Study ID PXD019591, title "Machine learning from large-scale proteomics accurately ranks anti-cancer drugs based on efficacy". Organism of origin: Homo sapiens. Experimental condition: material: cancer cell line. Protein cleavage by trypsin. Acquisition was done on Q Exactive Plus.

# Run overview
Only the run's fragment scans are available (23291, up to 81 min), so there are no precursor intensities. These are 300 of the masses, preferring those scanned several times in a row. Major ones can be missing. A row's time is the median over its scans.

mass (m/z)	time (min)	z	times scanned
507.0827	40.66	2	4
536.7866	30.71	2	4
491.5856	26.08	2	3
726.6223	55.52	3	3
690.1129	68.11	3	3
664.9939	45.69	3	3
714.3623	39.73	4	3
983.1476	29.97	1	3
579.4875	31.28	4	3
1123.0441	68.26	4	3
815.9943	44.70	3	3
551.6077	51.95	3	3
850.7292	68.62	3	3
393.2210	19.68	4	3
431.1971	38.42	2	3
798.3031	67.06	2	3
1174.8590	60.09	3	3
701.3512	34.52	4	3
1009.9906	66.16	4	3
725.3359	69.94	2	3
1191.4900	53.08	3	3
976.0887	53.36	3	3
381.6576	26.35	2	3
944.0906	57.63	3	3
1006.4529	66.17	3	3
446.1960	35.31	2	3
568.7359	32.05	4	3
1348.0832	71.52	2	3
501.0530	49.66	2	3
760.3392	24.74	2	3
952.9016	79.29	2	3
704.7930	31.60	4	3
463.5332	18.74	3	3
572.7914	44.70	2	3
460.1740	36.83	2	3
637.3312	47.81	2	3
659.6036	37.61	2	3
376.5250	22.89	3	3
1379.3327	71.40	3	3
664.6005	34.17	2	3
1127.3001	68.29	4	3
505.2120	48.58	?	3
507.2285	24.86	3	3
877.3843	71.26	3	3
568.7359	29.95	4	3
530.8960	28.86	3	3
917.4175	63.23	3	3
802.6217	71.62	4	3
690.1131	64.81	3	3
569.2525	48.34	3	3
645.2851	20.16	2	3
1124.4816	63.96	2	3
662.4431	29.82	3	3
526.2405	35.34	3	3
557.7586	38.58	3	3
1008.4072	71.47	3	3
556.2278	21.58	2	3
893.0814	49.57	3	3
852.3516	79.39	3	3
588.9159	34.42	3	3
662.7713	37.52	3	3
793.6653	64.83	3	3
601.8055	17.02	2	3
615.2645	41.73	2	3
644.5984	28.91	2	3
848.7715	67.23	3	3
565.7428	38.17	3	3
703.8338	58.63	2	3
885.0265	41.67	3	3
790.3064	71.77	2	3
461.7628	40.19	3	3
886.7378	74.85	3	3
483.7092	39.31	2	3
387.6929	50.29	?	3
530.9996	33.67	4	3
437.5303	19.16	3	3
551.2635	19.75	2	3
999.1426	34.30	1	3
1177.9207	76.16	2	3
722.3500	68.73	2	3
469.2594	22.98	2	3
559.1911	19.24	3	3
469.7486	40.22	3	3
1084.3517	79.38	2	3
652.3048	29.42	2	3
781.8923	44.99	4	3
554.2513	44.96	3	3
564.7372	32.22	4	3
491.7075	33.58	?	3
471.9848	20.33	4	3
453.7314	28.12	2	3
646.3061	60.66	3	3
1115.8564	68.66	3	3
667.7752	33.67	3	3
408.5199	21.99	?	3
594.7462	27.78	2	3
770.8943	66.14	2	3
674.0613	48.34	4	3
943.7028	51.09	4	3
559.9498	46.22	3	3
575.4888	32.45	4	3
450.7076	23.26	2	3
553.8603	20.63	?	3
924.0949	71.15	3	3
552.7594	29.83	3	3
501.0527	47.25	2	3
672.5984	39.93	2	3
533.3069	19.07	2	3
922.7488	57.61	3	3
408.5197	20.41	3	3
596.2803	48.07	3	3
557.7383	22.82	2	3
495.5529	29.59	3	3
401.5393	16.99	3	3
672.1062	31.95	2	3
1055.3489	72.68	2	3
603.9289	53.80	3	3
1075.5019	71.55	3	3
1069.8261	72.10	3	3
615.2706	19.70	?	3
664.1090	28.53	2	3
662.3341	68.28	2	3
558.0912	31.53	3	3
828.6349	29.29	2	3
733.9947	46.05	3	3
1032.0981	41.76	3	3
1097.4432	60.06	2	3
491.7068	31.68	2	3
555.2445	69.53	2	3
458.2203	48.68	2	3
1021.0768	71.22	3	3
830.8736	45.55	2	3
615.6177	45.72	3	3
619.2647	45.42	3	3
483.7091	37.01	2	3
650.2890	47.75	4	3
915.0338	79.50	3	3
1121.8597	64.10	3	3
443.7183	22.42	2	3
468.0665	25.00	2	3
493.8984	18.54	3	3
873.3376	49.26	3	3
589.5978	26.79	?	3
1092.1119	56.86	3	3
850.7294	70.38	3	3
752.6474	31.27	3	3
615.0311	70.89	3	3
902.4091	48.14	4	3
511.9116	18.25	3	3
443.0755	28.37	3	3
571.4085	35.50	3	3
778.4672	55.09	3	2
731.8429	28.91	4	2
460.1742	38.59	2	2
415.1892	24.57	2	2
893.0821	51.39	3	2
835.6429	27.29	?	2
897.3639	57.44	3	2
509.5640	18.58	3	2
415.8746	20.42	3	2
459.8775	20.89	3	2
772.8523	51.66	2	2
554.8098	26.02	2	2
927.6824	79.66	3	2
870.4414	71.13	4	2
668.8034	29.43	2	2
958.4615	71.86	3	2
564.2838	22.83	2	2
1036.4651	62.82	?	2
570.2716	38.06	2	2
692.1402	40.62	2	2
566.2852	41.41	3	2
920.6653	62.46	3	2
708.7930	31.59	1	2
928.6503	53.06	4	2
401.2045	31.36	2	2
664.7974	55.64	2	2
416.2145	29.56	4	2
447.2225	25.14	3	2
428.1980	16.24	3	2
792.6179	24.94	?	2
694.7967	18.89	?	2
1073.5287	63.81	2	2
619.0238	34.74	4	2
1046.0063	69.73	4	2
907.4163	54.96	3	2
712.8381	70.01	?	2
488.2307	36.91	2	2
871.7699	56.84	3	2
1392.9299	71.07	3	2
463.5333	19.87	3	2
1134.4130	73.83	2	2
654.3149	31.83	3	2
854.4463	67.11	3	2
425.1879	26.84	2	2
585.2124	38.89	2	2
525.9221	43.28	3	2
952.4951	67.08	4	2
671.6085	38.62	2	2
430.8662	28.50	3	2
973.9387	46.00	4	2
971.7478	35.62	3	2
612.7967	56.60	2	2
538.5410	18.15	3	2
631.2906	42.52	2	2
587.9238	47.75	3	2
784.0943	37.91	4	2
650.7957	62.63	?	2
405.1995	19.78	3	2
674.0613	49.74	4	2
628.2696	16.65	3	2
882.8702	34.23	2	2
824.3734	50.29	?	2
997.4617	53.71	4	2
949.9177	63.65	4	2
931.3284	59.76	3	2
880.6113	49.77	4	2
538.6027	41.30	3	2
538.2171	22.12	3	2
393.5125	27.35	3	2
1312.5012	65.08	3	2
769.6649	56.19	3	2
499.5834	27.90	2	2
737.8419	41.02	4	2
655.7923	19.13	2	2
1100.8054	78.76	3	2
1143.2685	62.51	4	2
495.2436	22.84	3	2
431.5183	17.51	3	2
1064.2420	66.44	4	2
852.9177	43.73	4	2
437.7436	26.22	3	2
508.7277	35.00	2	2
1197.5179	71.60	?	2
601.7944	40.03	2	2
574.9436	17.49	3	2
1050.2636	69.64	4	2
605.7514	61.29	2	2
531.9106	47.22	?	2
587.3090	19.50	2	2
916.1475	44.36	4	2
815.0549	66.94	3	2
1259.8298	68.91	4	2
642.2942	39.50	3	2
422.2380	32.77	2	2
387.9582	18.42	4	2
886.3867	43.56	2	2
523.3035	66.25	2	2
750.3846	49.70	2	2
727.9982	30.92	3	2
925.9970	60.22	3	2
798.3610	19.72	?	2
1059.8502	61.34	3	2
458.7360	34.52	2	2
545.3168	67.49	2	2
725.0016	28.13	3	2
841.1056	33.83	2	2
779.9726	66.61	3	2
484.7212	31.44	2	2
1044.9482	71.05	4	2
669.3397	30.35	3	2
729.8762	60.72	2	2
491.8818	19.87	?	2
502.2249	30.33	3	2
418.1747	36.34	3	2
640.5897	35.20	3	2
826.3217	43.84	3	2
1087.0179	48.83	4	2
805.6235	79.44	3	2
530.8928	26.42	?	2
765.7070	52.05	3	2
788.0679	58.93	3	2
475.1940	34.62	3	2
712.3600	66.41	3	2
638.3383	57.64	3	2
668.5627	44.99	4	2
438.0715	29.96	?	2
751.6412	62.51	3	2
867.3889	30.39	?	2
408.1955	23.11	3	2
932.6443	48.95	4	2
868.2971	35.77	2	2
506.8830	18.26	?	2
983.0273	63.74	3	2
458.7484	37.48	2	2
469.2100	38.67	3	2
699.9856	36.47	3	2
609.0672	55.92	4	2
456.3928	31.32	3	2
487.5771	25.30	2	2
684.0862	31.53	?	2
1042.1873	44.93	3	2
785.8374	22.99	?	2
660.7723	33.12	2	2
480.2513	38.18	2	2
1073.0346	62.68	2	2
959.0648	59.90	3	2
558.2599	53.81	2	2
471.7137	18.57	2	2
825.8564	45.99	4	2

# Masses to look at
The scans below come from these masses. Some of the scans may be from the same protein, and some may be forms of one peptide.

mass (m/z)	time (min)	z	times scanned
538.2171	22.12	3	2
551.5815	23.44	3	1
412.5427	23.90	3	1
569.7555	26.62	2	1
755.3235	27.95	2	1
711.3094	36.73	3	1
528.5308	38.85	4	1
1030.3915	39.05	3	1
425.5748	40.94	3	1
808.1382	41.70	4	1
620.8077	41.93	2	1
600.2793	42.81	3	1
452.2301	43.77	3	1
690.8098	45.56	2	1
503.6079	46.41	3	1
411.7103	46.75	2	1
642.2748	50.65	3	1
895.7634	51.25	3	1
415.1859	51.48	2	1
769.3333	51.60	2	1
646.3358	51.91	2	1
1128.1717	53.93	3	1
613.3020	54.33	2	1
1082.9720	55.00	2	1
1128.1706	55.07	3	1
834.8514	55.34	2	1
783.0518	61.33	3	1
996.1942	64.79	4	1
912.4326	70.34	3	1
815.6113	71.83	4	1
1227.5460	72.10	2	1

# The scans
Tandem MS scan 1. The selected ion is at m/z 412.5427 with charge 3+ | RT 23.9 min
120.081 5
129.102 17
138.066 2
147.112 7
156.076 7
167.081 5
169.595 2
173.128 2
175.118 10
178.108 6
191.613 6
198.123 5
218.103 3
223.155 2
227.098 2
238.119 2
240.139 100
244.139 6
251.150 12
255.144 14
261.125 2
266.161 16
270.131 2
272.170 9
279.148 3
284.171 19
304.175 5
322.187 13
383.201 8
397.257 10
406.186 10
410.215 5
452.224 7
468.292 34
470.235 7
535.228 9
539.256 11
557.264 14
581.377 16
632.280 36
What each peak is:
- 147.112: y(1)
- 284.171: y(2)
- 397.257: y(3)
- 468.292: y(4)
- 581.377: y(5)
- 129.102: y(1)-H2O
- 266.161: y(2)-H2O
- 198.123: b(2)-H3PO4
- 255.144: b(3)-H3PO4
- 383.201: b(4)-H3PO4
- 470.235: b(5)-H3PO4
- 557.264: b(6)-H3PO4
- 322.187: internal-ALH
Putative IDs:
#1 S(ph)KGQSSLALHK (85%)
#2 SKGQS(ph)SLALHK (5%)
#3 SKGQSS(ph)LALHK (5%)
These differ only in where the modification sits.
Protein: Ras-related protein Ral-B (RALB, P11234)

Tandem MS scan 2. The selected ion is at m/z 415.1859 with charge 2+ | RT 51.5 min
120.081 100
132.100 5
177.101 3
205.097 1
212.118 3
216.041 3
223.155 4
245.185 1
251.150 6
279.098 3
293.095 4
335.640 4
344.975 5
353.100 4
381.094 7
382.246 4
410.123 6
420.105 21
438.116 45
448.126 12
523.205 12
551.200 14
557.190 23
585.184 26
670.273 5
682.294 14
What each peak is: nothing assigned
Putative IDs: no reliable match

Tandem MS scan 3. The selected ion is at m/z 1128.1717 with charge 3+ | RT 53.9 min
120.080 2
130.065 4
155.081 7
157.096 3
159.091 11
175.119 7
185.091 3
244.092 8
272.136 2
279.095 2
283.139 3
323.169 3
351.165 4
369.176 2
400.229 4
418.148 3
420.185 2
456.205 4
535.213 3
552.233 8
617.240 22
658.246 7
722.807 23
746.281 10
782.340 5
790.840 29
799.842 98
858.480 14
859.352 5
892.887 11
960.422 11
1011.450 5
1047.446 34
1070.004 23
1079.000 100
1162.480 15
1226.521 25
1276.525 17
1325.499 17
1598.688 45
What each peak is:
- 175.119: y(1)
- 418.148: y(2)
- 617.240: y(4)
- 746.281: y(5)
- 960.422: y(7)
- 1047.446: y(8)
- 1162.480: y(9)
- 1276.525: y(10)
- 722.807: y(12)^2+
- 1598.688: y(14)
- 799.842: y(14)^2+
- 892.887: y(15)^2+
- 185.091: b(2)
- 790.840: y(14)-H2O^2+
- 369.176: b(4)-H2O
- 456.205: b(5)-H2O
- 157.096: a(2)
- 155.081: internal-PG
- 244.092: internal-QD
- 283.139: internal-PAN
- 323.169: internal-PGPA
- 159.091: immonium W
Putative IDs:
#1 SPTTSPIYHNGQDLSWPGPANDSTLEAQY(ph)R (90%)
Protein: Docking protein 3 (DOK3, Q7L591)

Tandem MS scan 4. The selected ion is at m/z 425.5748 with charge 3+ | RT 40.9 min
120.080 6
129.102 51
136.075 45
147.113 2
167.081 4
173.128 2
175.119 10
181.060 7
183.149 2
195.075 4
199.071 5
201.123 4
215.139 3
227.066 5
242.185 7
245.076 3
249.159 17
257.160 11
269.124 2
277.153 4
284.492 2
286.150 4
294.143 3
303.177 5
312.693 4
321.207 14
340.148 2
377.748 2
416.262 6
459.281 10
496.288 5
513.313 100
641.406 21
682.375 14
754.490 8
What each peak is:
- 175.119: y(1)
- 303.177: y(2)
- 416.262: y(3)
- 513.313: y(4)
- 257.160: y(4)^2+
- 641.406: y(5)
- 321.207: y(5)^2+
- 754.490: y(6)
- 377.748: y(6)^2+
- 459.281: y(7)^2+
- 245.076: b(2)
- 286.150: y(2)-NH3
- 496.288: y(4)-NH3
- 312.693: y(5)-NH3^2+
- 227.066: b(2)-H2O
- 340.148: b(3)-H2O
- 242.185: internal-LK
- 249.159: internal-LY-CO
- 277.153: internal-LY
- 136.075: immonium Y
Putative IDs:
#1 EDLYLKPIQR (99%)
Protein: Elongation factor 2 (EEF2, P13639)

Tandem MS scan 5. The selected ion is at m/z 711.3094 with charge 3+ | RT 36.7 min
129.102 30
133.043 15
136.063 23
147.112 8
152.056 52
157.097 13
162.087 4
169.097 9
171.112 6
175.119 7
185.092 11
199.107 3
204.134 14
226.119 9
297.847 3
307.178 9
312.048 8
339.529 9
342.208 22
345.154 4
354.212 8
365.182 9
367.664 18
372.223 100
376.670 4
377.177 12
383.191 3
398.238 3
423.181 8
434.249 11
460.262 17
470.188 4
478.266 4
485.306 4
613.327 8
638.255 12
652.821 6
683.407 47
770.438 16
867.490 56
What each peak is:
- 147.112: y(1)
- 204.134: y(2)
- 372.223: y(4)
- 485.306: y(5)
- 683.407: y(7)
- 342.208: y(7)^2+
- 770.438: y(8)
- 867.490: y(9)
- 434.249: y(9)^2+
- 129.102: y(1)-H2O
- 354.212: y(4)-H2O
- 638.255: b(6)-H3PO4
- 157.097: internal-PS-CO
- 169.097: internal-PA
- 171.112: internal-PT-CO
- 185.092: internal-PS
- 199.107: internal-PT
- 226.119: internal-PQ
- 383.191: internal-PSPT
- 133.043: immonium C(cam)
Putative IDs:
#1 KVSSS(ph)S(ph)PQSGC(cam)PSPTIPAGK (20%)
#2 KVS(ph)SSS(ph)PQSGC(cam)PSPTIPAGK (15%)
#3 KVSS(ph)SS(ph)PQSGC(cam)PSPTIPAGK (15%)
#4 KVSSSS(ph)PQS(ph)GC(cam)PSPTIPAGK (10%)
These differ only in where the modification sits.
Protein: Putative Polycomb group protein ASXL2 (ASXL2, Q76L83), if the peptide is right

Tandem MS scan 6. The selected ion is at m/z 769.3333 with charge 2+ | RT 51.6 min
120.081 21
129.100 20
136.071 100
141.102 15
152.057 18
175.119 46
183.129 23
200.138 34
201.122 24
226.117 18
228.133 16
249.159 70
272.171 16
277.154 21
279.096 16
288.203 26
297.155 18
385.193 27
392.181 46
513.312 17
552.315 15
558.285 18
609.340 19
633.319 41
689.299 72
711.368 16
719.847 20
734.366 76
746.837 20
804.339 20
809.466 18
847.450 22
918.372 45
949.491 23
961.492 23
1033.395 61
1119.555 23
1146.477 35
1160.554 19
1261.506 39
What each peak is:
- 175.119: y(1)
- 689.299: y(5)
- 918.372: y(7)
- 1033.395: y(8)
- 1146.477: y(9)
- 1261.506: y(10)
- 277.154: b(2)
- 392.181: b(3)
- 249.159: a(2)
Putative IDs:
#1 LYDLDNDGY(ph)ITR (99%)
Protein: Neuronal calcium sensor 1 (NCS1, P62166)

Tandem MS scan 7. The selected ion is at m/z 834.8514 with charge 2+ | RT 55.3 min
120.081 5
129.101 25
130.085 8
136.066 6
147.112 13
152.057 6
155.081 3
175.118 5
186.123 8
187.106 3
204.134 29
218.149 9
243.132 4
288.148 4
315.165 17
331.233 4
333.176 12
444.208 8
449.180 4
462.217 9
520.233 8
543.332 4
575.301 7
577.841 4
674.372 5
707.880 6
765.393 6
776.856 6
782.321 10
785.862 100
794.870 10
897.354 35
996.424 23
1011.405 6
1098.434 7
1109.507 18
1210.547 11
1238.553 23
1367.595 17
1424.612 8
What each peak is:
- 147.112: y(1)
- 204.134: y(2)
- 333.176: y(3)
- 462.217: y(4)
- 575.301: y(5)
- 674.372: y(6)
- 288.148: b(2)
- 129.101: y(1)-H2O
- 130.085: y(1)-NH3
- 186.123: y(2)-H2O
- 187.106: y(2)-NH3
- 315.165: y(3)-H2O
- 444.208: y(4)-H2O
- 520.233: b(4)-H3PO4
- 782.321: b(6)-H3PO4
- 897.354: b(7)-H3PO4
- 449.180: b(7)-H3PO4^2+
- 996.424: b(8)-H3PO4
- 1109.507: b(9)-H3PO4
- 1238.553: b(10)-H3PO4
- 1367.595: b(11)-H3PO4
- 1424.612: b(12)-H3PO4
- 785.862: precursor-H3PO4^2+
- 243.132: internal-LE
- 120.081: immonium F
Putative IDs:
#1 RMYS(ph)FDDVLEEGK (99%)
Protein: LIM domain only protein 7 (LMO7, Q8WWI1)

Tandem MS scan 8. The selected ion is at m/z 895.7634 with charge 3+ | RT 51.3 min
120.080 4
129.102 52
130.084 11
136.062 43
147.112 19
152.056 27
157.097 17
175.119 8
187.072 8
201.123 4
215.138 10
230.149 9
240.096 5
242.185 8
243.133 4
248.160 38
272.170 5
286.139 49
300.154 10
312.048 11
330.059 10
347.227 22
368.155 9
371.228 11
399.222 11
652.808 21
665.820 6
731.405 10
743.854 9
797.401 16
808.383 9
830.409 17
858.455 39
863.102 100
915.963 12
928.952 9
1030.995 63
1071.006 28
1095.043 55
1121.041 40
What each peak is:
- 147.112: y(1)
- 248.160: y(2)
- 347.227: y(3)
- 731.405: y(8)
- 157.097: b(2)
- 286.139: b(3)
- 399.222: b(4)
- 652.808: b(11)^2+
- 130.084: y(1)-NH3
- 230.149: y(2)-H2O
- 215.138: y(4)-NH3^2+
- 858.455: y(17)-H3PO4^2+
- 915.963: y(18)-H3PO4^2+
- 1030.995: y(20)-H3PO4^2+
- 1095.043: y(21)-H3PO4^2+
- 743.854: b(13)-H3PO4^2+
- 808.383: b(14)-H3PO4^2+
- 928.952: b(17)-H3PO4^2+
- 1121.041: b(22)-H3PO4^2+
- 129.102: a(2)
- 371.228: a(4)
- 863.102: precursor-H3PO4^3+
- 187.072: internal-GE
- 201.123: internal-VT
- 242.185: internal-LK
- 243.133: internal-EL
- 300.154: internal-GEL
- 120.080: immonium F
Putative IDs:
#1 VGELKDDDFERIS(ph)ELGAGNGGVVTK (99%)
Protein: Dual specificity mitogen-activated protein kinase kinase 2 (MAP2K2, P36507)

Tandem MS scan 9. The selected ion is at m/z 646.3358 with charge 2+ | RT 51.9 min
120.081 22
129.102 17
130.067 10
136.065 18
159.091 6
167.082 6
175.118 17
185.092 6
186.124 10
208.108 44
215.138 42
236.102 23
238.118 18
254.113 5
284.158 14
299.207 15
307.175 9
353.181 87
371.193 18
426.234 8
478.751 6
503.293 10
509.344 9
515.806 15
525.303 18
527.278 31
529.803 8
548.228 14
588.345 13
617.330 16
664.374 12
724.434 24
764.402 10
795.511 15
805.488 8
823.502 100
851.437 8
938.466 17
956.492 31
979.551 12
What each peak is:
- 215.138: y(2)
- 186.124: b(2)
- 299.207: b(3)
- 509.344: b(5)
- 724.434: b(8)
- 823.502: b(9)
- 284.158: y(3)-H3PO4
- 371.193: y(4)-H3PO4
- 805.488: b(9)-H2O
- 979.551: b(11)-H3PO4
- 795.511: a(9)
- 426.234: internal-PLGSA
- 525.303: internal-PLGSAV
Putative IDs:
#1 KGLPLGSAVSS(ph)PV (95%)
Protein: Nuclear pore complex protein Nup133 (NUP133, Q8WUM0)

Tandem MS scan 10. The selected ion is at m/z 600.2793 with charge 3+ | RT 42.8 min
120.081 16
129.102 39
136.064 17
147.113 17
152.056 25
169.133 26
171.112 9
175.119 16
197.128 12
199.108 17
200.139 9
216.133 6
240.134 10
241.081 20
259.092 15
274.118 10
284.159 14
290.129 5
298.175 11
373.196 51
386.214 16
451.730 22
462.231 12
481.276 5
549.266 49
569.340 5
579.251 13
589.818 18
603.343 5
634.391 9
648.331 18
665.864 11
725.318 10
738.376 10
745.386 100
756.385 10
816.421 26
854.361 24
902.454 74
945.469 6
What each peak is:
- 147.113: y(1)
- 462.231: y(3)
- 549.266: y(4)
- 648.331: y(5)
- 745.386: y(6)
- 373.196: y(6)^2+
- 816.421: y(7)
- 945.469: y(8)
- 216.133: b(2)
- 725.318: b(6)
- 854.361: b(7)
- 129.102: y(1)-H2O
- 199.108: b(2)-NH3
- 579.251: b(5)-H2O
- 290.129: b(5)-H2O^2+
- 756.385: b(7)-H3PO4
- 169.133: internal-PV-CO
- 197.128: internal-PV
- 241.081: internal-EE-H2O
- 259.092: internal-EE
- 274.118: internal-SW
- 284.159: internal-PVS
Putative IDs:
#1 KSS(ph)LTQEEAPVSWEK (85%)
#2 KSSLT(ph)QEEAPVSWEK (5%)
#3 KS(ph)SLTQEEAPVSWEK (5%)
These differ only in where the modification sits.
Protein: Putative Polycomb group protein ASXL2 (ASXL2, Q76L83)

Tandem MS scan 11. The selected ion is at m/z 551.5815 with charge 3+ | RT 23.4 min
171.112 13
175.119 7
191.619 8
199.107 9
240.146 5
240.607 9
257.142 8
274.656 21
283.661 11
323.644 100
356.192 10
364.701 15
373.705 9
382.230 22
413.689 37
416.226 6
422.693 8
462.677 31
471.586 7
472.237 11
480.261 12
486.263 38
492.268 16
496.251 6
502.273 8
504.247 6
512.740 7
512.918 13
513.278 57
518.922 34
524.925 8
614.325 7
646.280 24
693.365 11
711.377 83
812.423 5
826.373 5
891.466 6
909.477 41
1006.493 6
What each peak is:
- 175.119: y(1)
- 416.226: y(4)
- 513.278: y(5)
- 257.142: y(5)^2+
- 614.325: y(6)
- 711.377: y(7)
- 356.192: y(7)^2+
- 812.423: y(8)
- 909.477: y(9)
- 240.607: b(3)^2+
- 496.251: y(5)-NH3
- 693.365: y(7)-H2O
- 891.466: y(9)-H2O
- 382.230: b(3)-H3PO4
- 191.619: b(3)-H3PO4^2+
- 240.146: b(4)-H3PO4^2+
- 646.280: b(5)-H3PO4
- 323.644: b(5)-H3PO4^2+
- 422.693: b(7)-H3PO4^2+
- 462.677: b(7)-H2O^2+
- 518.922: precursor-H3PO4^3+
- 171.112: internal-PT-CO
- 199.107: internal-PT
Putative IDs:
#1 RRS(ph)PS(ph)PTPTPGPSR (99%)
Protein: Histone H3-like centromeric protein A (CENPA, P49450)

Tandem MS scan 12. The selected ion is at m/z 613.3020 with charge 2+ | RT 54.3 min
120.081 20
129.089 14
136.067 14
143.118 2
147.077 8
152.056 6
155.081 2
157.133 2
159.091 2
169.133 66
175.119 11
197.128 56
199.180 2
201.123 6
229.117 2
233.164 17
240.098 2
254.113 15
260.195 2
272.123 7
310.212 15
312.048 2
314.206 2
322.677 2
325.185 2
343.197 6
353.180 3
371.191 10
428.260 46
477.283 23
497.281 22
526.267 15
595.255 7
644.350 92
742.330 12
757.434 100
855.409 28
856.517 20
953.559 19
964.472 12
What each peak is:
- 175.119: y(1)
- 428.260: y(4)
- 595.255: y(5)
- 742.330: y(6)
- 855.409: y(7)
- 526.267: y(9)^2+
- 272.123: b(3)
- 371.191: b(4)
- 497.281: y(5)-H3PO4
- 644.350: y(6)-H3PO4
- 322.677: y(6)-H3PO4^2+
- 757.434: y(7)-H3PO4
- 953.559: y(9)-H3PO4
- 477.283: y(9)-H3PO4^2+
- 254.113: b(3)-H2O
- 353.180: b(4)-H2O
- 147.077: a(2)
- 343.197: a(4)
- 169.133: internal-PV-CO
- 197.128: internal-PV
- 310.212: internal-PVL
- 120.081: immonium F
Putative IDs:
#1 SSPVLFS(ph)PVGR (99%)
Protein: Nuclear pore complex protein Nup133 (NUP133, Q8WUM0)

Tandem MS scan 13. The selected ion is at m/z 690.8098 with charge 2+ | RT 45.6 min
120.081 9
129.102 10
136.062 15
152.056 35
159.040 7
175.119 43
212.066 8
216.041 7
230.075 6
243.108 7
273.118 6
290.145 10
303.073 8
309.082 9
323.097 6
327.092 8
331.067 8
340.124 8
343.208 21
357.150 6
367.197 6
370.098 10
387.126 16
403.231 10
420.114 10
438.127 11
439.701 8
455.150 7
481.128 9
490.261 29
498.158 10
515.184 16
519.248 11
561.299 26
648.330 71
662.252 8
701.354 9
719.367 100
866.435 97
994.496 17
What each peak is:
- 175.119: y(1)
- 290.145: y(2)
- 403.231: y(3)
- 490.261: y(4)
- 561.299: y(5)
- 648.330: y(6)
- 719.367: y(7)
- 866.435: y(8)
- 994.496: y(9)
- 159.040: b(1)
- 387.126: b(3)
- 515.184: b(4)
- 662.252: b(5)
- 273.118: y(2)-NH3
- 701.354: y(7)-H2O
- 370.098: b(3)-NH3
- 498.158: b(4)-NH3
- 243.108: internal-NQ
- 357.150: internal-NNQ
- 120.081: immonium F
Putative IDs:
#1 (carb)-DNNQFASASLDR (70%)
Protein: Coatomer subunit beta' (COPB2, P35606), if the peptide is right

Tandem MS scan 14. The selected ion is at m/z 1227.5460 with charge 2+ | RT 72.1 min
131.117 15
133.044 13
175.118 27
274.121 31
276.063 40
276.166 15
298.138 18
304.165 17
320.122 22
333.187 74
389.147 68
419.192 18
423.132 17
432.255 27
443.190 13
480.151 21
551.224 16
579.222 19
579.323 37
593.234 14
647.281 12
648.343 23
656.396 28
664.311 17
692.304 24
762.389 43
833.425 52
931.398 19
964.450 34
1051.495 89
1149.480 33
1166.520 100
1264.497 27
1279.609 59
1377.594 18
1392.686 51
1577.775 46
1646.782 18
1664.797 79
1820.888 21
What each peak is:
- 175.118: y(1)
- 276.166: y(2)
- 333.187: y(3)
- 432.255: y(4)
- 579.323: y(5)
- 931.398: y(8)
- 1149.480: y(10)
- 1264.497: y(11)
- 274.121: b(2)
- 389.147: b(3)
- 593.234: b(5)
- 692.304: b(6)
- 648.343: y(6)-H3PO4
- 762.389: y(7)-H3PO4
- 833.425: y(8)-H3PO4
- 1051.495: y(10)-H3PO4
- 1166.520: y(11)-H3PO4
- 1279.609: y(12)-H3PO4
- 1392.686: y(13)-H3PO4
- 1577.775: y(15)-H3PO4
- 1664.797: y(16)-H3PO4
- 1820.888: y(18)-H3PO4
- 664.311: a(6)
- 276.063: internal-C(cam)D
- 304.165: internal-FGV
- 320.122: internal-DFG
- 419.192: internal-DFGV
- 423.132: internal-C(cam)DF
- 480.151: internal-C(cam)DFG
- 133.044: immonium C(cam)
Putative IDs:
#1 LC(cam)DFGVSGQLIDSMANS(ph)FVGTR (99%)
Protein: Dual specificity mitogen-activated protein kinase kinase 2 (MAP2K2, P36507) (or a close relative)

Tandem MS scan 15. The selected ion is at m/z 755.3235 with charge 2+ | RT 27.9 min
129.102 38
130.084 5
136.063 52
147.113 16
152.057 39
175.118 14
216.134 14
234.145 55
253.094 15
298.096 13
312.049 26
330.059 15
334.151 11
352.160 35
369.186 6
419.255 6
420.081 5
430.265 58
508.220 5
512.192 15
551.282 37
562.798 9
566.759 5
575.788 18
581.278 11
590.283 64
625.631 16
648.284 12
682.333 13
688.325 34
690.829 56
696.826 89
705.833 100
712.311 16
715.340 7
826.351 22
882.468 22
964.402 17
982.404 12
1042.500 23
What each peak is:
- 147.113: y(1)
- 234.145: y(2)
- 430.265: y(4)
- 352.160: b(3)
- 512.192: b(4)
- 712.311: b(6)
- 826.351: b(7)
- 129.102: y(1)-H2O
- 216.134: y(2)-H2O
- 334.151: b(3)-H2O
- 982.404: b(9)-H3PO4
Putative IDs:
#1 VDHC(cam)SLNSS(ph)PVSK (75%)
#2 VDHC(cam)SLNS(ph)SPVSK (25%)
These differ only in where the modification sits.
Protein: Isoform 4 of CUGBP Elav-like family member 1 (CELF1, Q92879-4)

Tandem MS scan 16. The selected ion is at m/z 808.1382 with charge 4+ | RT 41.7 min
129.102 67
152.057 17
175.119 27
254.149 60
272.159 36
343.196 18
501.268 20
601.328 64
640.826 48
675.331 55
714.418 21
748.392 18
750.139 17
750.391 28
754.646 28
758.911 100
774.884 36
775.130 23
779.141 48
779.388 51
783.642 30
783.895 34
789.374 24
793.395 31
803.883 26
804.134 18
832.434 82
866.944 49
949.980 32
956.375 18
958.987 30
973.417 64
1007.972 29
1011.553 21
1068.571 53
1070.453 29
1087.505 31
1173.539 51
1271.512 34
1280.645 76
What each peak is:
- 175.119: y(1)
- 601.328: y(5)
- 714.418: y(6)
- 1011.553: y(9)
- 1068.571: y(10)
- 1280.645: y(12)
- 640.826: y(12)^2+
- 748.392: y(14)^2+
- 783.895: y(15)^2+
- 832.434: y(16)^2+
- 1007.972: y(19)^2+
- 1087.505: b(10)
- 866.944: y(17)-H3PO4^2+
- 958.987: y(19)-H3PO4^2+
- 793.395: b(8)-H3PO4
- 1070.453: b(10)-NH3
- 783.642: precursor-H3PO4^4+
- 803.883: precursor-NH3^4+
- 804.134: precursor-NH3^4+ M+1
Putative IDs:
#1 QGRPSPTS(ph)PVKPSS(ph)PASKPDGPAELPLTDR (45%)
#2 QGRPS(ph)PTSPVKPSS(ph)PASKPDGPAELPLTDR (35%)
#3 QGRPSPT(ph)SPVKPSS(ph)PASKPDGPAELPLTDR (5%)
These differ only in where the modification sits.
Protein: Rap guanine nucleotide exchange factor 1 (RAPGEF1, Q13905)

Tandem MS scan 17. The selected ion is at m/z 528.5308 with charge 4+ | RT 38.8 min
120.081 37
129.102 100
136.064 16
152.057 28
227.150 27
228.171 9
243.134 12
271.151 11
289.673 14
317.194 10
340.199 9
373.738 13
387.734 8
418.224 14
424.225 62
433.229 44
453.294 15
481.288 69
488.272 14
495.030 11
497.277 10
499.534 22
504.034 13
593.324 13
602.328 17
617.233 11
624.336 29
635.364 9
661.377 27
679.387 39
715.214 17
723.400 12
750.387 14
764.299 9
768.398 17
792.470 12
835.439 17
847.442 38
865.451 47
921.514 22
What each peak is:
- 271.151: b(3)
- 481.288: b(5)
- 289.673: b(6)^2+
- 679.387: b(7)
- 340.199: b(7)^2+
- 792.470: b(8)
- 921.514: b(9)
- 129.102: y(1)-H2O
- 768.398: y(7)-H3PO4
- 865.451: y(8)-H3PO4
- 433.229: y(8)-H3PO4^2+
- 497.277: y(9)-H3PO4^2+
- 661.377: b(7)-H2O
- 387.734: b(8)-H2O^2+
- 453.294: a(5)
- 504.034: precursor-H3PO4^4+
Putative IDs:
#1 GGRPLPTLEVKPPDRPSS(ph)K (70%)
#2 GGRPLPTLEVKPPDRPS(ph)SK (30%)
These differ only in where the modification sits.
Protein: Splicing factor, suppressor of white-apricot homolog (SFSWAP, Q12872)

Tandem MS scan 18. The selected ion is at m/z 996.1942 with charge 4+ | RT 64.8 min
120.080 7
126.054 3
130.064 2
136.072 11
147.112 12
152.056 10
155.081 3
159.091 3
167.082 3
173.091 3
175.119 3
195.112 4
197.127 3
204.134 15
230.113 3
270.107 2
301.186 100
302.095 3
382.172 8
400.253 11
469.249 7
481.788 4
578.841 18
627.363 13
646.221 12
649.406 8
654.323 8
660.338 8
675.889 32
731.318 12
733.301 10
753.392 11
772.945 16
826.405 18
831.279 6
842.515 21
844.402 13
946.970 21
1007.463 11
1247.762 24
What each peak is:
- 147.112: y(1)
- 204.134: y(2)
- 301.186: y(3)
- 400.253: y(4)
- 173.091: b(2)
- 230.113: b(3)
- 731.318: b(8)
- 844.402: b(9)
- 1007.463: b(10)
- 155.081: b(2)-H2O
- 195.112: internal-PP
- 197.127: internal-VP
- 302.095: internal-GED
- 654.323: internal-PPSQLM
- 120.080: immonium F
Putative IDs:
#1 TAGEDTGVIYPSVEDSQEVC(cam)TTSFSTS(ph)PPSQLMVPGK (45%)
#2 TAGEDTGVIYPSVEDSQEVC(cam)TTSFSTSPPS(ph)QLMVPGK (10%)
#3 TAGEDTGVIYPSVEDSQEVC(cam)TTSFST(ph)SPPSQLMVPGK (5%)
#4 TAGEDTGVIYPSVEDSQEVC(cam)TTSFS(ph)TSPPSQLMVPGK (5%)
These differ only in where the modification sits.
Protein: Isoform 2 of Autophagy-related protein 13 (ATG13, O75143-2) (or a close relative), if the peptide is right

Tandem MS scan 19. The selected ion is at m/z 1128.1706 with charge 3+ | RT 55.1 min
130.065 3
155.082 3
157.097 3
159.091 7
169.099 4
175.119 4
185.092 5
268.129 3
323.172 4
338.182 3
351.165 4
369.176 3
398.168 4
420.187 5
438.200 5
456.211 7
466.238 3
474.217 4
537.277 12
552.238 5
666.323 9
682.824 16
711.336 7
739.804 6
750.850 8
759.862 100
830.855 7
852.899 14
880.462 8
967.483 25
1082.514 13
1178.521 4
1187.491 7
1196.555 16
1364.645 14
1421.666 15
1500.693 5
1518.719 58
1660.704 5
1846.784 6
What each peak is:
- 175.119: y(1)
- 338.182: y(2)
- 466.238: y(3)
- 537.277: y(4)
- 666.323: y(5)
- 967.483: y(8)
- 1082.514: y(9)
- 1196.555: y(10)
- 1364.645: y(12)
- 682.824: y(12)^2+
- 1421.666: y(13)
- 711.336: y(13)^2+
- 1518.719: y(14)
- 759.862: y(14)^2+
- 852.899: y(15)^2+
- 185.092: b(2)
- 474.217: b(5)
- 739.804: b(13)^2+
- 750.850: y(14)-H2O^2+
- 268.129: b(3)-H2O
- 369.176: b(4)-H2O
- 456.211: b(5)-H2O
- 1660.704: b(15)-H2O
- 830.855: b(15)-H2O^2+
- 1846.784: b(16)-H2O
- 157.097: a(2)
- 155.082: internal-PG
- 169.099: internal-PA
- 323.172: internal-PGPA
- 398.168: internal-PAND
- 552.238: internal-PGPAND
- 159.091: immonium W
Putative IDs:
#1 SPTTSPIY(ph)HNGQDLSWPGPANDSTLEAQYR (65%)
#2 SPTTS(ph)PIYHNGQDLSWPGPANDSTLEAQYR (25%)
These differ only in where the modification sits.
Protein: Docking protein 3 (DOK3, Q7L591)

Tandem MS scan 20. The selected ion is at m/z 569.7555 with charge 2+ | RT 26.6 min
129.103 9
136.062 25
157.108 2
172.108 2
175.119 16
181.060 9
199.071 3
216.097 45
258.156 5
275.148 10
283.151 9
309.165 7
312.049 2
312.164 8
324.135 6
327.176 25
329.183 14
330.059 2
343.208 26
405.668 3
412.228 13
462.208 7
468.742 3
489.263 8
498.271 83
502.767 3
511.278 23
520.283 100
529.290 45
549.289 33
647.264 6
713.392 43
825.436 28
What each peak is:
- 175.119: y(1)
- 343.208: y(3)
- 647.264: y(5)
- 324.135: y(5)^2+
- 405.668: y(6)^2+
- 462.208: y(7)^2+
- 216.097: b(2)
- 329.183: b(3)
- 157.108: y(1)-H2O
- 412.228: y(4)-H3PO4
- 549.289: y(5)-H3PO4
- 275.148: y(5)-H3PO4^2+
- 825.436: y(7)-H3PO4
- 199.071: b(2)-NH3
Putative IDs:
#1 SQLYHS(ph)PAR (99%)
Protein: ELAV-like protein 1 (ELAVL1, Q15717)

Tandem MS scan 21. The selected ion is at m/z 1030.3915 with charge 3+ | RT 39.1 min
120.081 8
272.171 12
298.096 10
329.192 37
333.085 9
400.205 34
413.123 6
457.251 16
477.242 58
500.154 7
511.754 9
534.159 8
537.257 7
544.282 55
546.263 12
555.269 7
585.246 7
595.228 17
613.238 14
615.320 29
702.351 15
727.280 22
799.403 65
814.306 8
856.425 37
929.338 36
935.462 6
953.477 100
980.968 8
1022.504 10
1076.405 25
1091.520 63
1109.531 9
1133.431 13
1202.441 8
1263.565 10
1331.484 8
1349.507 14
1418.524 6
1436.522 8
What each peak is:
- 272.171: y(2)
- 329.192: y(3)
- 457.251: y(4)
- 544.282: y(5)
- 615.320: y(6)
- 702.351: y(7)
- 799.403: y(8)
- 400.205: y(8)^2+
- 856.425: y(9)
- 953.477: y(10)
- 477.242: y(10)^2+
- 298.096: b(2)
- 413.123: b(3)
- 500.154: b(4)
- 613.238: b(5)
- 727.280: b(6)
- 814.306: b(7)
- 929.338: b(8)
- 1076.405: b(9)
- 1133.431: b(10)
- 1349.507: b(12)
- 1436.522: b(13)
- 935.462: y(10)-H2O
- 1022.504: y(11)-H3PO4
- 511.754: y(11)-H3PO4^2+
- 1109.531: y(12)-H3PO4
- 555.269: y(12)-H3PO4^2+
- 595.228: b(5)-H2O
- 1202.441: b(11)-H2O
- 1331.484: b(12)-H2O
- 1418.524: b(13)-H2O
- 585.246: a(5)
- 333.085: internal-C(cam)GD
- 120.081: immonium F
Putative IDs:
#1 HC(cam)DSINSDFGSESGGC(cam)GDSS(ph)PGPSASQGPR (95%)
Protein: Serine/threonine-protein kinase Nek9 (NEK9, Q8TD19)

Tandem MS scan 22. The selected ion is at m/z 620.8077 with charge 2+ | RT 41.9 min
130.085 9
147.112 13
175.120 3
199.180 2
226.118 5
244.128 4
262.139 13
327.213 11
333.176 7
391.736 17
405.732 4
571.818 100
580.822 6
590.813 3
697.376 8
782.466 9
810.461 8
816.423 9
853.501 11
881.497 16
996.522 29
What each peak is:
- 147.112: y(1)
- 262.139: y(2)
- 333.176: y(3)
- 327.213: b(3)
- 130.085: y(1)-NH3
- 244.128: y(2)-H2O
- 816.423: y(8)-H3PO4
- 697.376: b(7)-H3PO4
- 810.461: b(8)-H3PO4
- 405.732: b(8)-H3PO4^2+
- 881.497: b(9)-H3PO4
- 996.522: b(10)-H3PO4
- 571.818: precursor-H3PO4^2+
Putative IDs:
#1 LGRPGFS(ph)IADK (99%)
Protein: Large ribosomal subunit protein uL5 (RPL11, P62913)

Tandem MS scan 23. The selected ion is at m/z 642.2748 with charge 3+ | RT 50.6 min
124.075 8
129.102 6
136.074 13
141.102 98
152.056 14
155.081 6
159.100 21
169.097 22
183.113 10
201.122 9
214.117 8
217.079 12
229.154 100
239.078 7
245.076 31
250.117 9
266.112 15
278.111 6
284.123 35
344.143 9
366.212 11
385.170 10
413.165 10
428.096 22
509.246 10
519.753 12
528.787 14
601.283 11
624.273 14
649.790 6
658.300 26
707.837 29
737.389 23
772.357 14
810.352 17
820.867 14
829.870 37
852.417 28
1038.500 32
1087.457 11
What each peak is:
- 229.154: y(2)
- 366.212: y(3)
- 737.389: y(6)
- 852.417: y(7)
- 1038.500: y(8)
- 519.753: y(8)^2+
- 601.283: y(9)^2+
- 658.300: y(10)^2+
- 707.837: y(11)^2+
- 772.357: y(12)^2+
- 829.870: y(13)^2+
- 649.790: y(10)-NH3^2+
- 820.867: y(13)-H2O^2+
- 169.097: b(2)-H3PO4
- 284.123: b(3)-H3PO4
- 413.165: b(4)-H3PO4
- 239.078: a(2)
- 214.117: internal-VN
- 217.079: internal-DE-CO
- 245.076: internal-DE
- 250.117: internal-NY-CO
- 278.111: internal-NY
- 344.143: internal-VDE
- 509.246: internal-KQDH
- 136.074: immonium Y
Putative IDs:
#1 S(ph)VDEVNYWDKQDHPI (99%)
Protein: 2-oxoisovalerate dehydrogenase subunit alpha, mitochondrial (BCKDHA, P12694)

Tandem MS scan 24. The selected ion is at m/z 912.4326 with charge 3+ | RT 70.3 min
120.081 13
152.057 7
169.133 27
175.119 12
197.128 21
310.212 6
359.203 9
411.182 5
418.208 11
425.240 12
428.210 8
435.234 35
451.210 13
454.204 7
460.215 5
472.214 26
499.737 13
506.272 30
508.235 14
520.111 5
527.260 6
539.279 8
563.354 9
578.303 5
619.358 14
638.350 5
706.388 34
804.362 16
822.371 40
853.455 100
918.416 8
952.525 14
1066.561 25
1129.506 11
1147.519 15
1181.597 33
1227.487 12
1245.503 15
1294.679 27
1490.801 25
What each peak is: nothing assigned
Putative IDs: no confident match

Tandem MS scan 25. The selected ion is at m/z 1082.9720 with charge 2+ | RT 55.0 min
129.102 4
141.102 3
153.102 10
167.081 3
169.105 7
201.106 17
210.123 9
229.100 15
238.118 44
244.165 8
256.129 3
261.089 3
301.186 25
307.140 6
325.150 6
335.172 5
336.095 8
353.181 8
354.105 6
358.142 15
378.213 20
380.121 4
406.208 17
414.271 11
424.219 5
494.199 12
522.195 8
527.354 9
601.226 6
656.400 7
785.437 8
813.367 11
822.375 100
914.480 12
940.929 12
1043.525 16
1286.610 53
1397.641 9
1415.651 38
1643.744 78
What each peak is:
- 244.165: y(2)
- 301.186: y(3)
- 414.271: y(4)
- 527.354: y(5)
- 656.400: y(6)
- 785.437: y(7)
- 914.480: y(8)
- 1043.525: y(9)
- 1286.610: y(12)
- 1415.651: y(13)
- 1643.744: y(15)
- 822.375: y(15)^2+
- 354.105: b(3)
- 522.195: b(5)
- 129.102: y(1)-H2O
- 1397.641: y(13)-H2O
- 813.367: y(15)-H2O^2+
- 940.929: y(18)-H3PO4^2+
- 256.129: b(3)-H3PO4
- 336.095: b(3)-H2O
- 353.181: b(4)-H3PO4
- 424.219: b(5)-H3PO4
- 494.199: a(5)
- 201.106: internal-PM-CO
- 229.100: internal-PM
- 261.089: internal-ME
- 358.142: internal-PME
- 601.226: internal-PMEGGE
Putative IDs:
#1 VSS(ph)PAPMEGGEEEEELLGPK (98%)
Protein: AT-rich interactive domain-containing protein 1A (ARID1A, O14497)

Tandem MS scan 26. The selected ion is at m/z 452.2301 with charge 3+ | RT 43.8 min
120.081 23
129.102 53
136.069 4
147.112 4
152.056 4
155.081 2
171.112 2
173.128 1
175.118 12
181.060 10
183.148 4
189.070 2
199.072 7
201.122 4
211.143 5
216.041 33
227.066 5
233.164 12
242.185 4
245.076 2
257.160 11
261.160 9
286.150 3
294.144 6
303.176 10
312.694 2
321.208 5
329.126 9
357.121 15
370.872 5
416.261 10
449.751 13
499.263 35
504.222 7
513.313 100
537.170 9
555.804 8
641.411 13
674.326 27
Compared with scan 4, this peptide measures about 79.97 Da heavier. The peaks in common include that scan's b(2), y(1), y(2), y(3), y(4), y(4)^2+, y(5) and y(5)^2+. Shifted by that mass, divided by the ion's charge: that scan's y(7)^2+ to 499.263.
What each peak is:
- 175.118: y(1)
- 303.176: y(2)
- 416.261: y(3)
- 513.313: y(4)
- 257.160: y(4)^2+
- 641.411: y(5)
- 321.208: y(5)^2+
- 499.263: y(7)^2+
- 555.804: y(8)^2+
- 370.872: y(8)^3+
- 245.076: b(2)
- 286.150: y(2)-NH3
- 312.694: y(5)-NH3^2+
- 227.066: b(2)-H2O
- 183.148: internal-PI-CO
- 211.143: internal-PI
- 242.185: internal-LK
- 329.126: internal-LY(ph)-CO
- 357.121: internal-LY(ph)
- 216.041: immonium Y(ph)
Putative IDs:
#1 EDLY(ph)LKPIQR (99%)
Protein: Elongation factor 2 (EEF2, P13639)

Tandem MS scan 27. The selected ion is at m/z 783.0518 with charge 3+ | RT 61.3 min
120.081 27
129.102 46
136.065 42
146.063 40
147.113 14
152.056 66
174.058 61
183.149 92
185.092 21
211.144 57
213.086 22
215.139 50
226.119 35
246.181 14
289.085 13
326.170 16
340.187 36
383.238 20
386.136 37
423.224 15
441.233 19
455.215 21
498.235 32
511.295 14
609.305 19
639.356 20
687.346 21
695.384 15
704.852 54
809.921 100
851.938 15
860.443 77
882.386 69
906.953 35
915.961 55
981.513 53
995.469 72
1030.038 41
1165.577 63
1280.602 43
What each peak is:
- 147.113: y(1)
- 246.181: y(2)
- 383.238: y(3)
- 511.295: y(4)
- 639.356: y(5)
- 882.386: y(6)
- 995.469: y(7)
- 498.235: y(7)^2+
- 1165.577: y(9)
- 1280.602: y(10)
- 704.852: y(11)^2+
- 809.921: y(13)^2+
- 860.443: y(14)^2+
- 981.513: y(16)^2+
- 1030.038: y(17)^2+
- 174.058: b(1)
- 289.085: b(2)
- 386.136: b(3)
- 129.102: y(1)-H2O
- 851.938: y(14)-NH3^2+
- 915.961: y(15)-H2O^2+
- 146.063: a(1)
- 183.149: internal-PL-CO
- 185.092: internal-DP-CO
- 211.144: internal-PL
- 213.086: internal-DP
- 326.170: internal-DPL
- 340.187: internal-PLE
- 441.233: internal-PLET
- 455.215: internal-DPLE
Putative IDs:
#1 (ac)-MDPLETPIKDGILY(ph)QQHVK (99%)
Protein: Docking protein 3 (DOK3, Q7L591)

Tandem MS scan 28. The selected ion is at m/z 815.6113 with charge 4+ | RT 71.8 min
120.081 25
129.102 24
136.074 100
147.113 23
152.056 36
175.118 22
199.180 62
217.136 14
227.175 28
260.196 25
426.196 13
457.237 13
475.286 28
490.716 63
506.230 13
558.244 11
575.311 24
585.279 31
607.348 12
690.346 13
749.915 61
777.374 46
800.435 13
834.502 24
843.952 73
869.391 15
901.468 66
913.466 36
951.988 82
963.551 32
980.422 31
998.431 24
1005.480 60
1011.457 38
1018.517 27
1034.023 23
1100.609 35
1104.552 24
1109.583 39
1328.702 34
What each peak is:
- 147.113: y(1)
- 260.196: y(2)
- 475.286: y(4)
- 834.502: y(7)
- 963.551: y(8)
- 1100.609: y(9)
- 607.348: y(10)^2+
- 1328.702: y(11)
- 749.915: y(13)^2+
- 800.435: y(14)^2+
- 843.952: y(15)^2+
- 901.468: y(16)^2+
- 951.988: y(17)^2+
- 129.102: y(1)-H2O
- 585.279: b(5)-H3PO4
- 217.136: a(2)
- 120.081: immonium F
- 136.074: immonium Y
Putative IDs:
#1 MLS(ph)RDSS(ph)QEYTDSTGIDLHEFLVNTLK (40%)
#2 MLS(ph)RDS(ph)SQEYTDSTGIDLHEFLVNTLK (40%)
#3 MLS(ph)RDSSQEY(ph)TDSTGIDLHEFLVNTLK (5%)
#4 MLSRDS(ph)S(ph)QEYTDSTGIDLHEFLVNTLK (5%)
These differ only in where the modification sits.
Protein: R3H domain-containing protein 1 (R3HDM1, Q15032) (or a close relative)

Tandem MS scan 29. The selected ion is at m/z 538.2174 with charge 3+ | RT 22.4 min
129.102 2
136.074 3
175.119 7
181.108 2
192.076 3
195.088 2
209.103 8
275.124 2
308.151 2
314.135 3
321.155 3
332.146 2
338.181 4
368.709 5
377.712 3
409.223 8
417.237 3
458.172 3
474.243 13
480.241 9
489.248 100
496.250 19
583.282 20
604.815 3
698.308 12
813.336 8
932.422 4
What each peak is:
- 175.119: y(1)
- 338.181: y(2)
- 409.223: y(3)
- 496.250: y(4)
- 583.282: y(5)
- 698.308: y(6)
- 813.336: y(7)
- 458.172: b(8)^2+
- 321.155: y(2)-NH3
- 308.151: b(6)-H3PO4^2+
- 332.146: internal-GHH
- 136.074: immonium Y
Putative IDs:
#1 IGHHS(ph)TSDDSSAYR (70%)
#2 IGHHST(ph)SDDSSAYR (20%)
#3 IGHHSTS(ph)DDSSAYR (10%)
These differ only in where the modification sits.
Protein: 2-oxoisovalerate dehydrogenase subunit alpha, mitochondrial (BCKDHA, P12694)

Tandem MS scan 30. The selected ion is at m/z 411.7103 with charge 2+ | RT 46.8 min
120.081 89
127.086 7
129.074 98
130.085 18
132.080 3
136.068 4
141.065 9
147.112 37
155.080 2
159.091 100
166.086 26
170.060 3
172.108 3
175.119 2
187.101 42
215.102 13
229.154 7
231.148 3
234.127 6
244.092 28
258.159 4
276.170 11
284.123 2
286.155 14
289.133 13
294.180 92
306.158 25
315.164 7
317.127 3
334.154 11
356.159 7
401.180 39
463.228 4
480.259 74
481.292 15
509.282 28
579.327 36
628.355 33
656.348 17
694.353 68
What each peak is:
- 147.112: y(1)
- 294.180: y(2)
- 480.259: y(3)
- 579.327: y(4)
- 694.353: y(5)
- 244.092: b(3)
- 130.085: y(1)-NH3
- 276.170: y(2)-H2O
- 463.228: y(3)-NH3
- 215.102: internal-DV
- 258.159: internal-VW-CO
- 286.155: internal-VW
- 306.158: internal-WF-CO
- 334.154: internal-WF
- 401.180: internal-DVW
- 120.081: immonium F
- 159.091: immonium W
Putative IDs:
#1 GADVWFK (90%)
Protein: Protein S100-A8 (S100A8, P05109)

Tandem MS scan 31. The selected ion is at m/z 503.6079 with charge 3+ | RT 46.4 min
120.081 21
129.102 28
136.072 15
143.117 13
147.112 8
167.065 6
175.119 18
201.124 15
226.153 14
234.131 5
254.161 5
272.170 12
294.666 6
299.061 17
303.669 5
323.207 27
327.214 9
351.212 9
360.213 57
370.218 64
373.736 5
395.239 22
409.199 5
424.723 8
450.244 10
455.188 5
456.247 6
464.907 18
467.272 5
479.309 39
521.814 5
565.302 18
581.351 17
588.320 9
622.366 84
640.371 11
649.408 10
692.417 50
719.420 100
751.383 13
What each peak is:
- 175.119: y(1)
- 272.170: y(2)
- 226.153: b(2)
- 581.351: b(6)
- 254.161: y(2)-H2O
Putative IDs:
#1 KPALGNHHDPAVPR (40%)
Protein: Amyloid beta A4 precursor protein-binding family B member 1-interacting protein (APBB1IP, Q7Z5R6), if the peptide is right

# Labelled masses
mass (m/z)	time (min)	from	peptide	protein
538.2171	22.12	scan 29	IGHHS(ph)TSDDSSAYR (site uncertain)	BCKDHA
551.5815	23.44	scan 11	RRS(ph)PS(ph)PTPTPGPSR	CENPA
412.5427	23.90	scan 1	S(ph)KGQSSLALHK (site uncertain)	RALB
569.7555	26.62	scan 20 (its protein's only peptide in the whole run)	SQLYHS(ph)PAR	ELAVL1 (rests on one peptide)
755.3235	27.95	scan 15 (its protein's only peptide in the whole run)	VDHC(cam)SLNSS(ph)PVSK (site uncertain)	CELF1 (rests on one peptide)
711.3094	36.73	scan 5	KVSSS(ph)S(ph)PQSGC(cam)PSPTIPAGK (only a guess)	ASXL2, if the peptide is right
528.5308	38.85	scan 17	GGRPLPTLEVKPPDRPSS(ph)K (site uncertain)	SFSWAP
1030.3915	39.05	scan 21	HC(cam)DSINSDFGSESGGC(cam)GDSS(ph)PGPSASQGPR	NEK9
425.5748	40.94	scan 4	EDLYLKPIQR	EEF2
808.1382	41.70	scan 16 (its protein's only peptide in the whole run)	QGRPSPTS(ph)PVKPSS(ph)PASKPDGPAELPLTDR (site uncertain)	RAPGEF1 (rests on one peptide)
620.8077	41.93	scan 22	LGRPGFS(ph)IADK	RPL11
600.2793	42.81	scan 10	KSS(ph)LTQEEAPVSWEK (site uncertain)	ASXL2
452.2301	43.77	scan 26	EDLY(ph)LKPIQR	EEF2
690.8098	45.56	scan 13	(carb)-DNNQFASASLDR (uncertain)	COPB2, if the peptide is right
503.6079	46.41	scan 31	KPALGNHHDPAVPR (only a guess)	APBB1IP, if the peptide is right
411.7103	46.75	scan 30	GADVWFK	S100A8
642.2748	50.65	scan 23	S(ph)VDEVNYWDKQDHPI	BCKDHA
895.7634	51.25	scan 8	VGELKDDDFERIS(ph)ELGAGNGGVVTK	MAP2K2
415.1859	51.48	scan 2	unknown	-
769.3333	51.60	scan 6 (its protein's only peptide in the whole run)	LYDLDNDGY(ph)ITR	NCS1 (rests on one peptide)
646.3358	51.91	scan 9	KGLPLGSAVSS(ph)PV	NUP133
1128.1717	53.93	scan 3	SPTTSPIYHNGQDLSWPGPANDSTLEAQY(ph)R	DOK3
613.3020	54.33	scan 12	SSPVLFS(ph)PVGR	NUP133
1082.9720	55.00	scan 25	VSS(ph)PAPMEGGEEEEELLGPK	ARID1A
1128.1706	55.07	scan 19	SPTTSPIY(ph)HNGQDLSWPGPANDSTLEAQYR (site uncertain)	DOK3
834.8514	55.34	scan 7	RMYS(ph)FDDVLEEGK	LMO7
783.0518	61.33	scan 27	(ac)-MDPLETPIKDGILY(ph)QQHVK	DOK3
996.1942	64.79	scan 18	TAGEDTGVIYPSVEDSQEVC(cam)TTSFSTS(ph)PPSQLMVPGK (only a guess)	ATG13 (or a close relative), if the peptide is right
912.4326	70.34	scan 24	unknown	-
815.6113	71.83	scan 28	MLS(ph)RDSS(ph)QEYTDSTGIDLHEFLVNTLK (site uncertain)	R3HDM1 (or a close relative)
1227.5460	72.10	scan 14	LC(cam)DFGVSGQLIDSMANS(ph)FVGTR	MAP2K2 (or a close relative)

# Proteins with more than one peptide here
- Scans 3, 19 and 27: 2 peptides of Docking protein 3 (DOK3, Q7L591). These scans cover residues 57-75 and 425-454 of its 496 residues.
- Scans 8 and 14: 2 peptides of Dual specificity mitogen-activated protein kinase kinase 2 (MAP2K2, P36507). These scans cover residues 64-88 and 210-231 of its 400 residues. 1 of the peptides could also come from a close relative.
- Scans 9 and 12: 2 peptides of Nuclear pore complex protein Nup133 (NUP133, Q8WUM0). These scans cover residues 35-54 of its 1156 residues.
- Scans 23 and 29: 2 peptides of 2-oxoisovalerate dehydrogenase subunit alpha, mitochondrial (BCKDHA, P12694). These scans cover residues 333-361 of its 445 residues.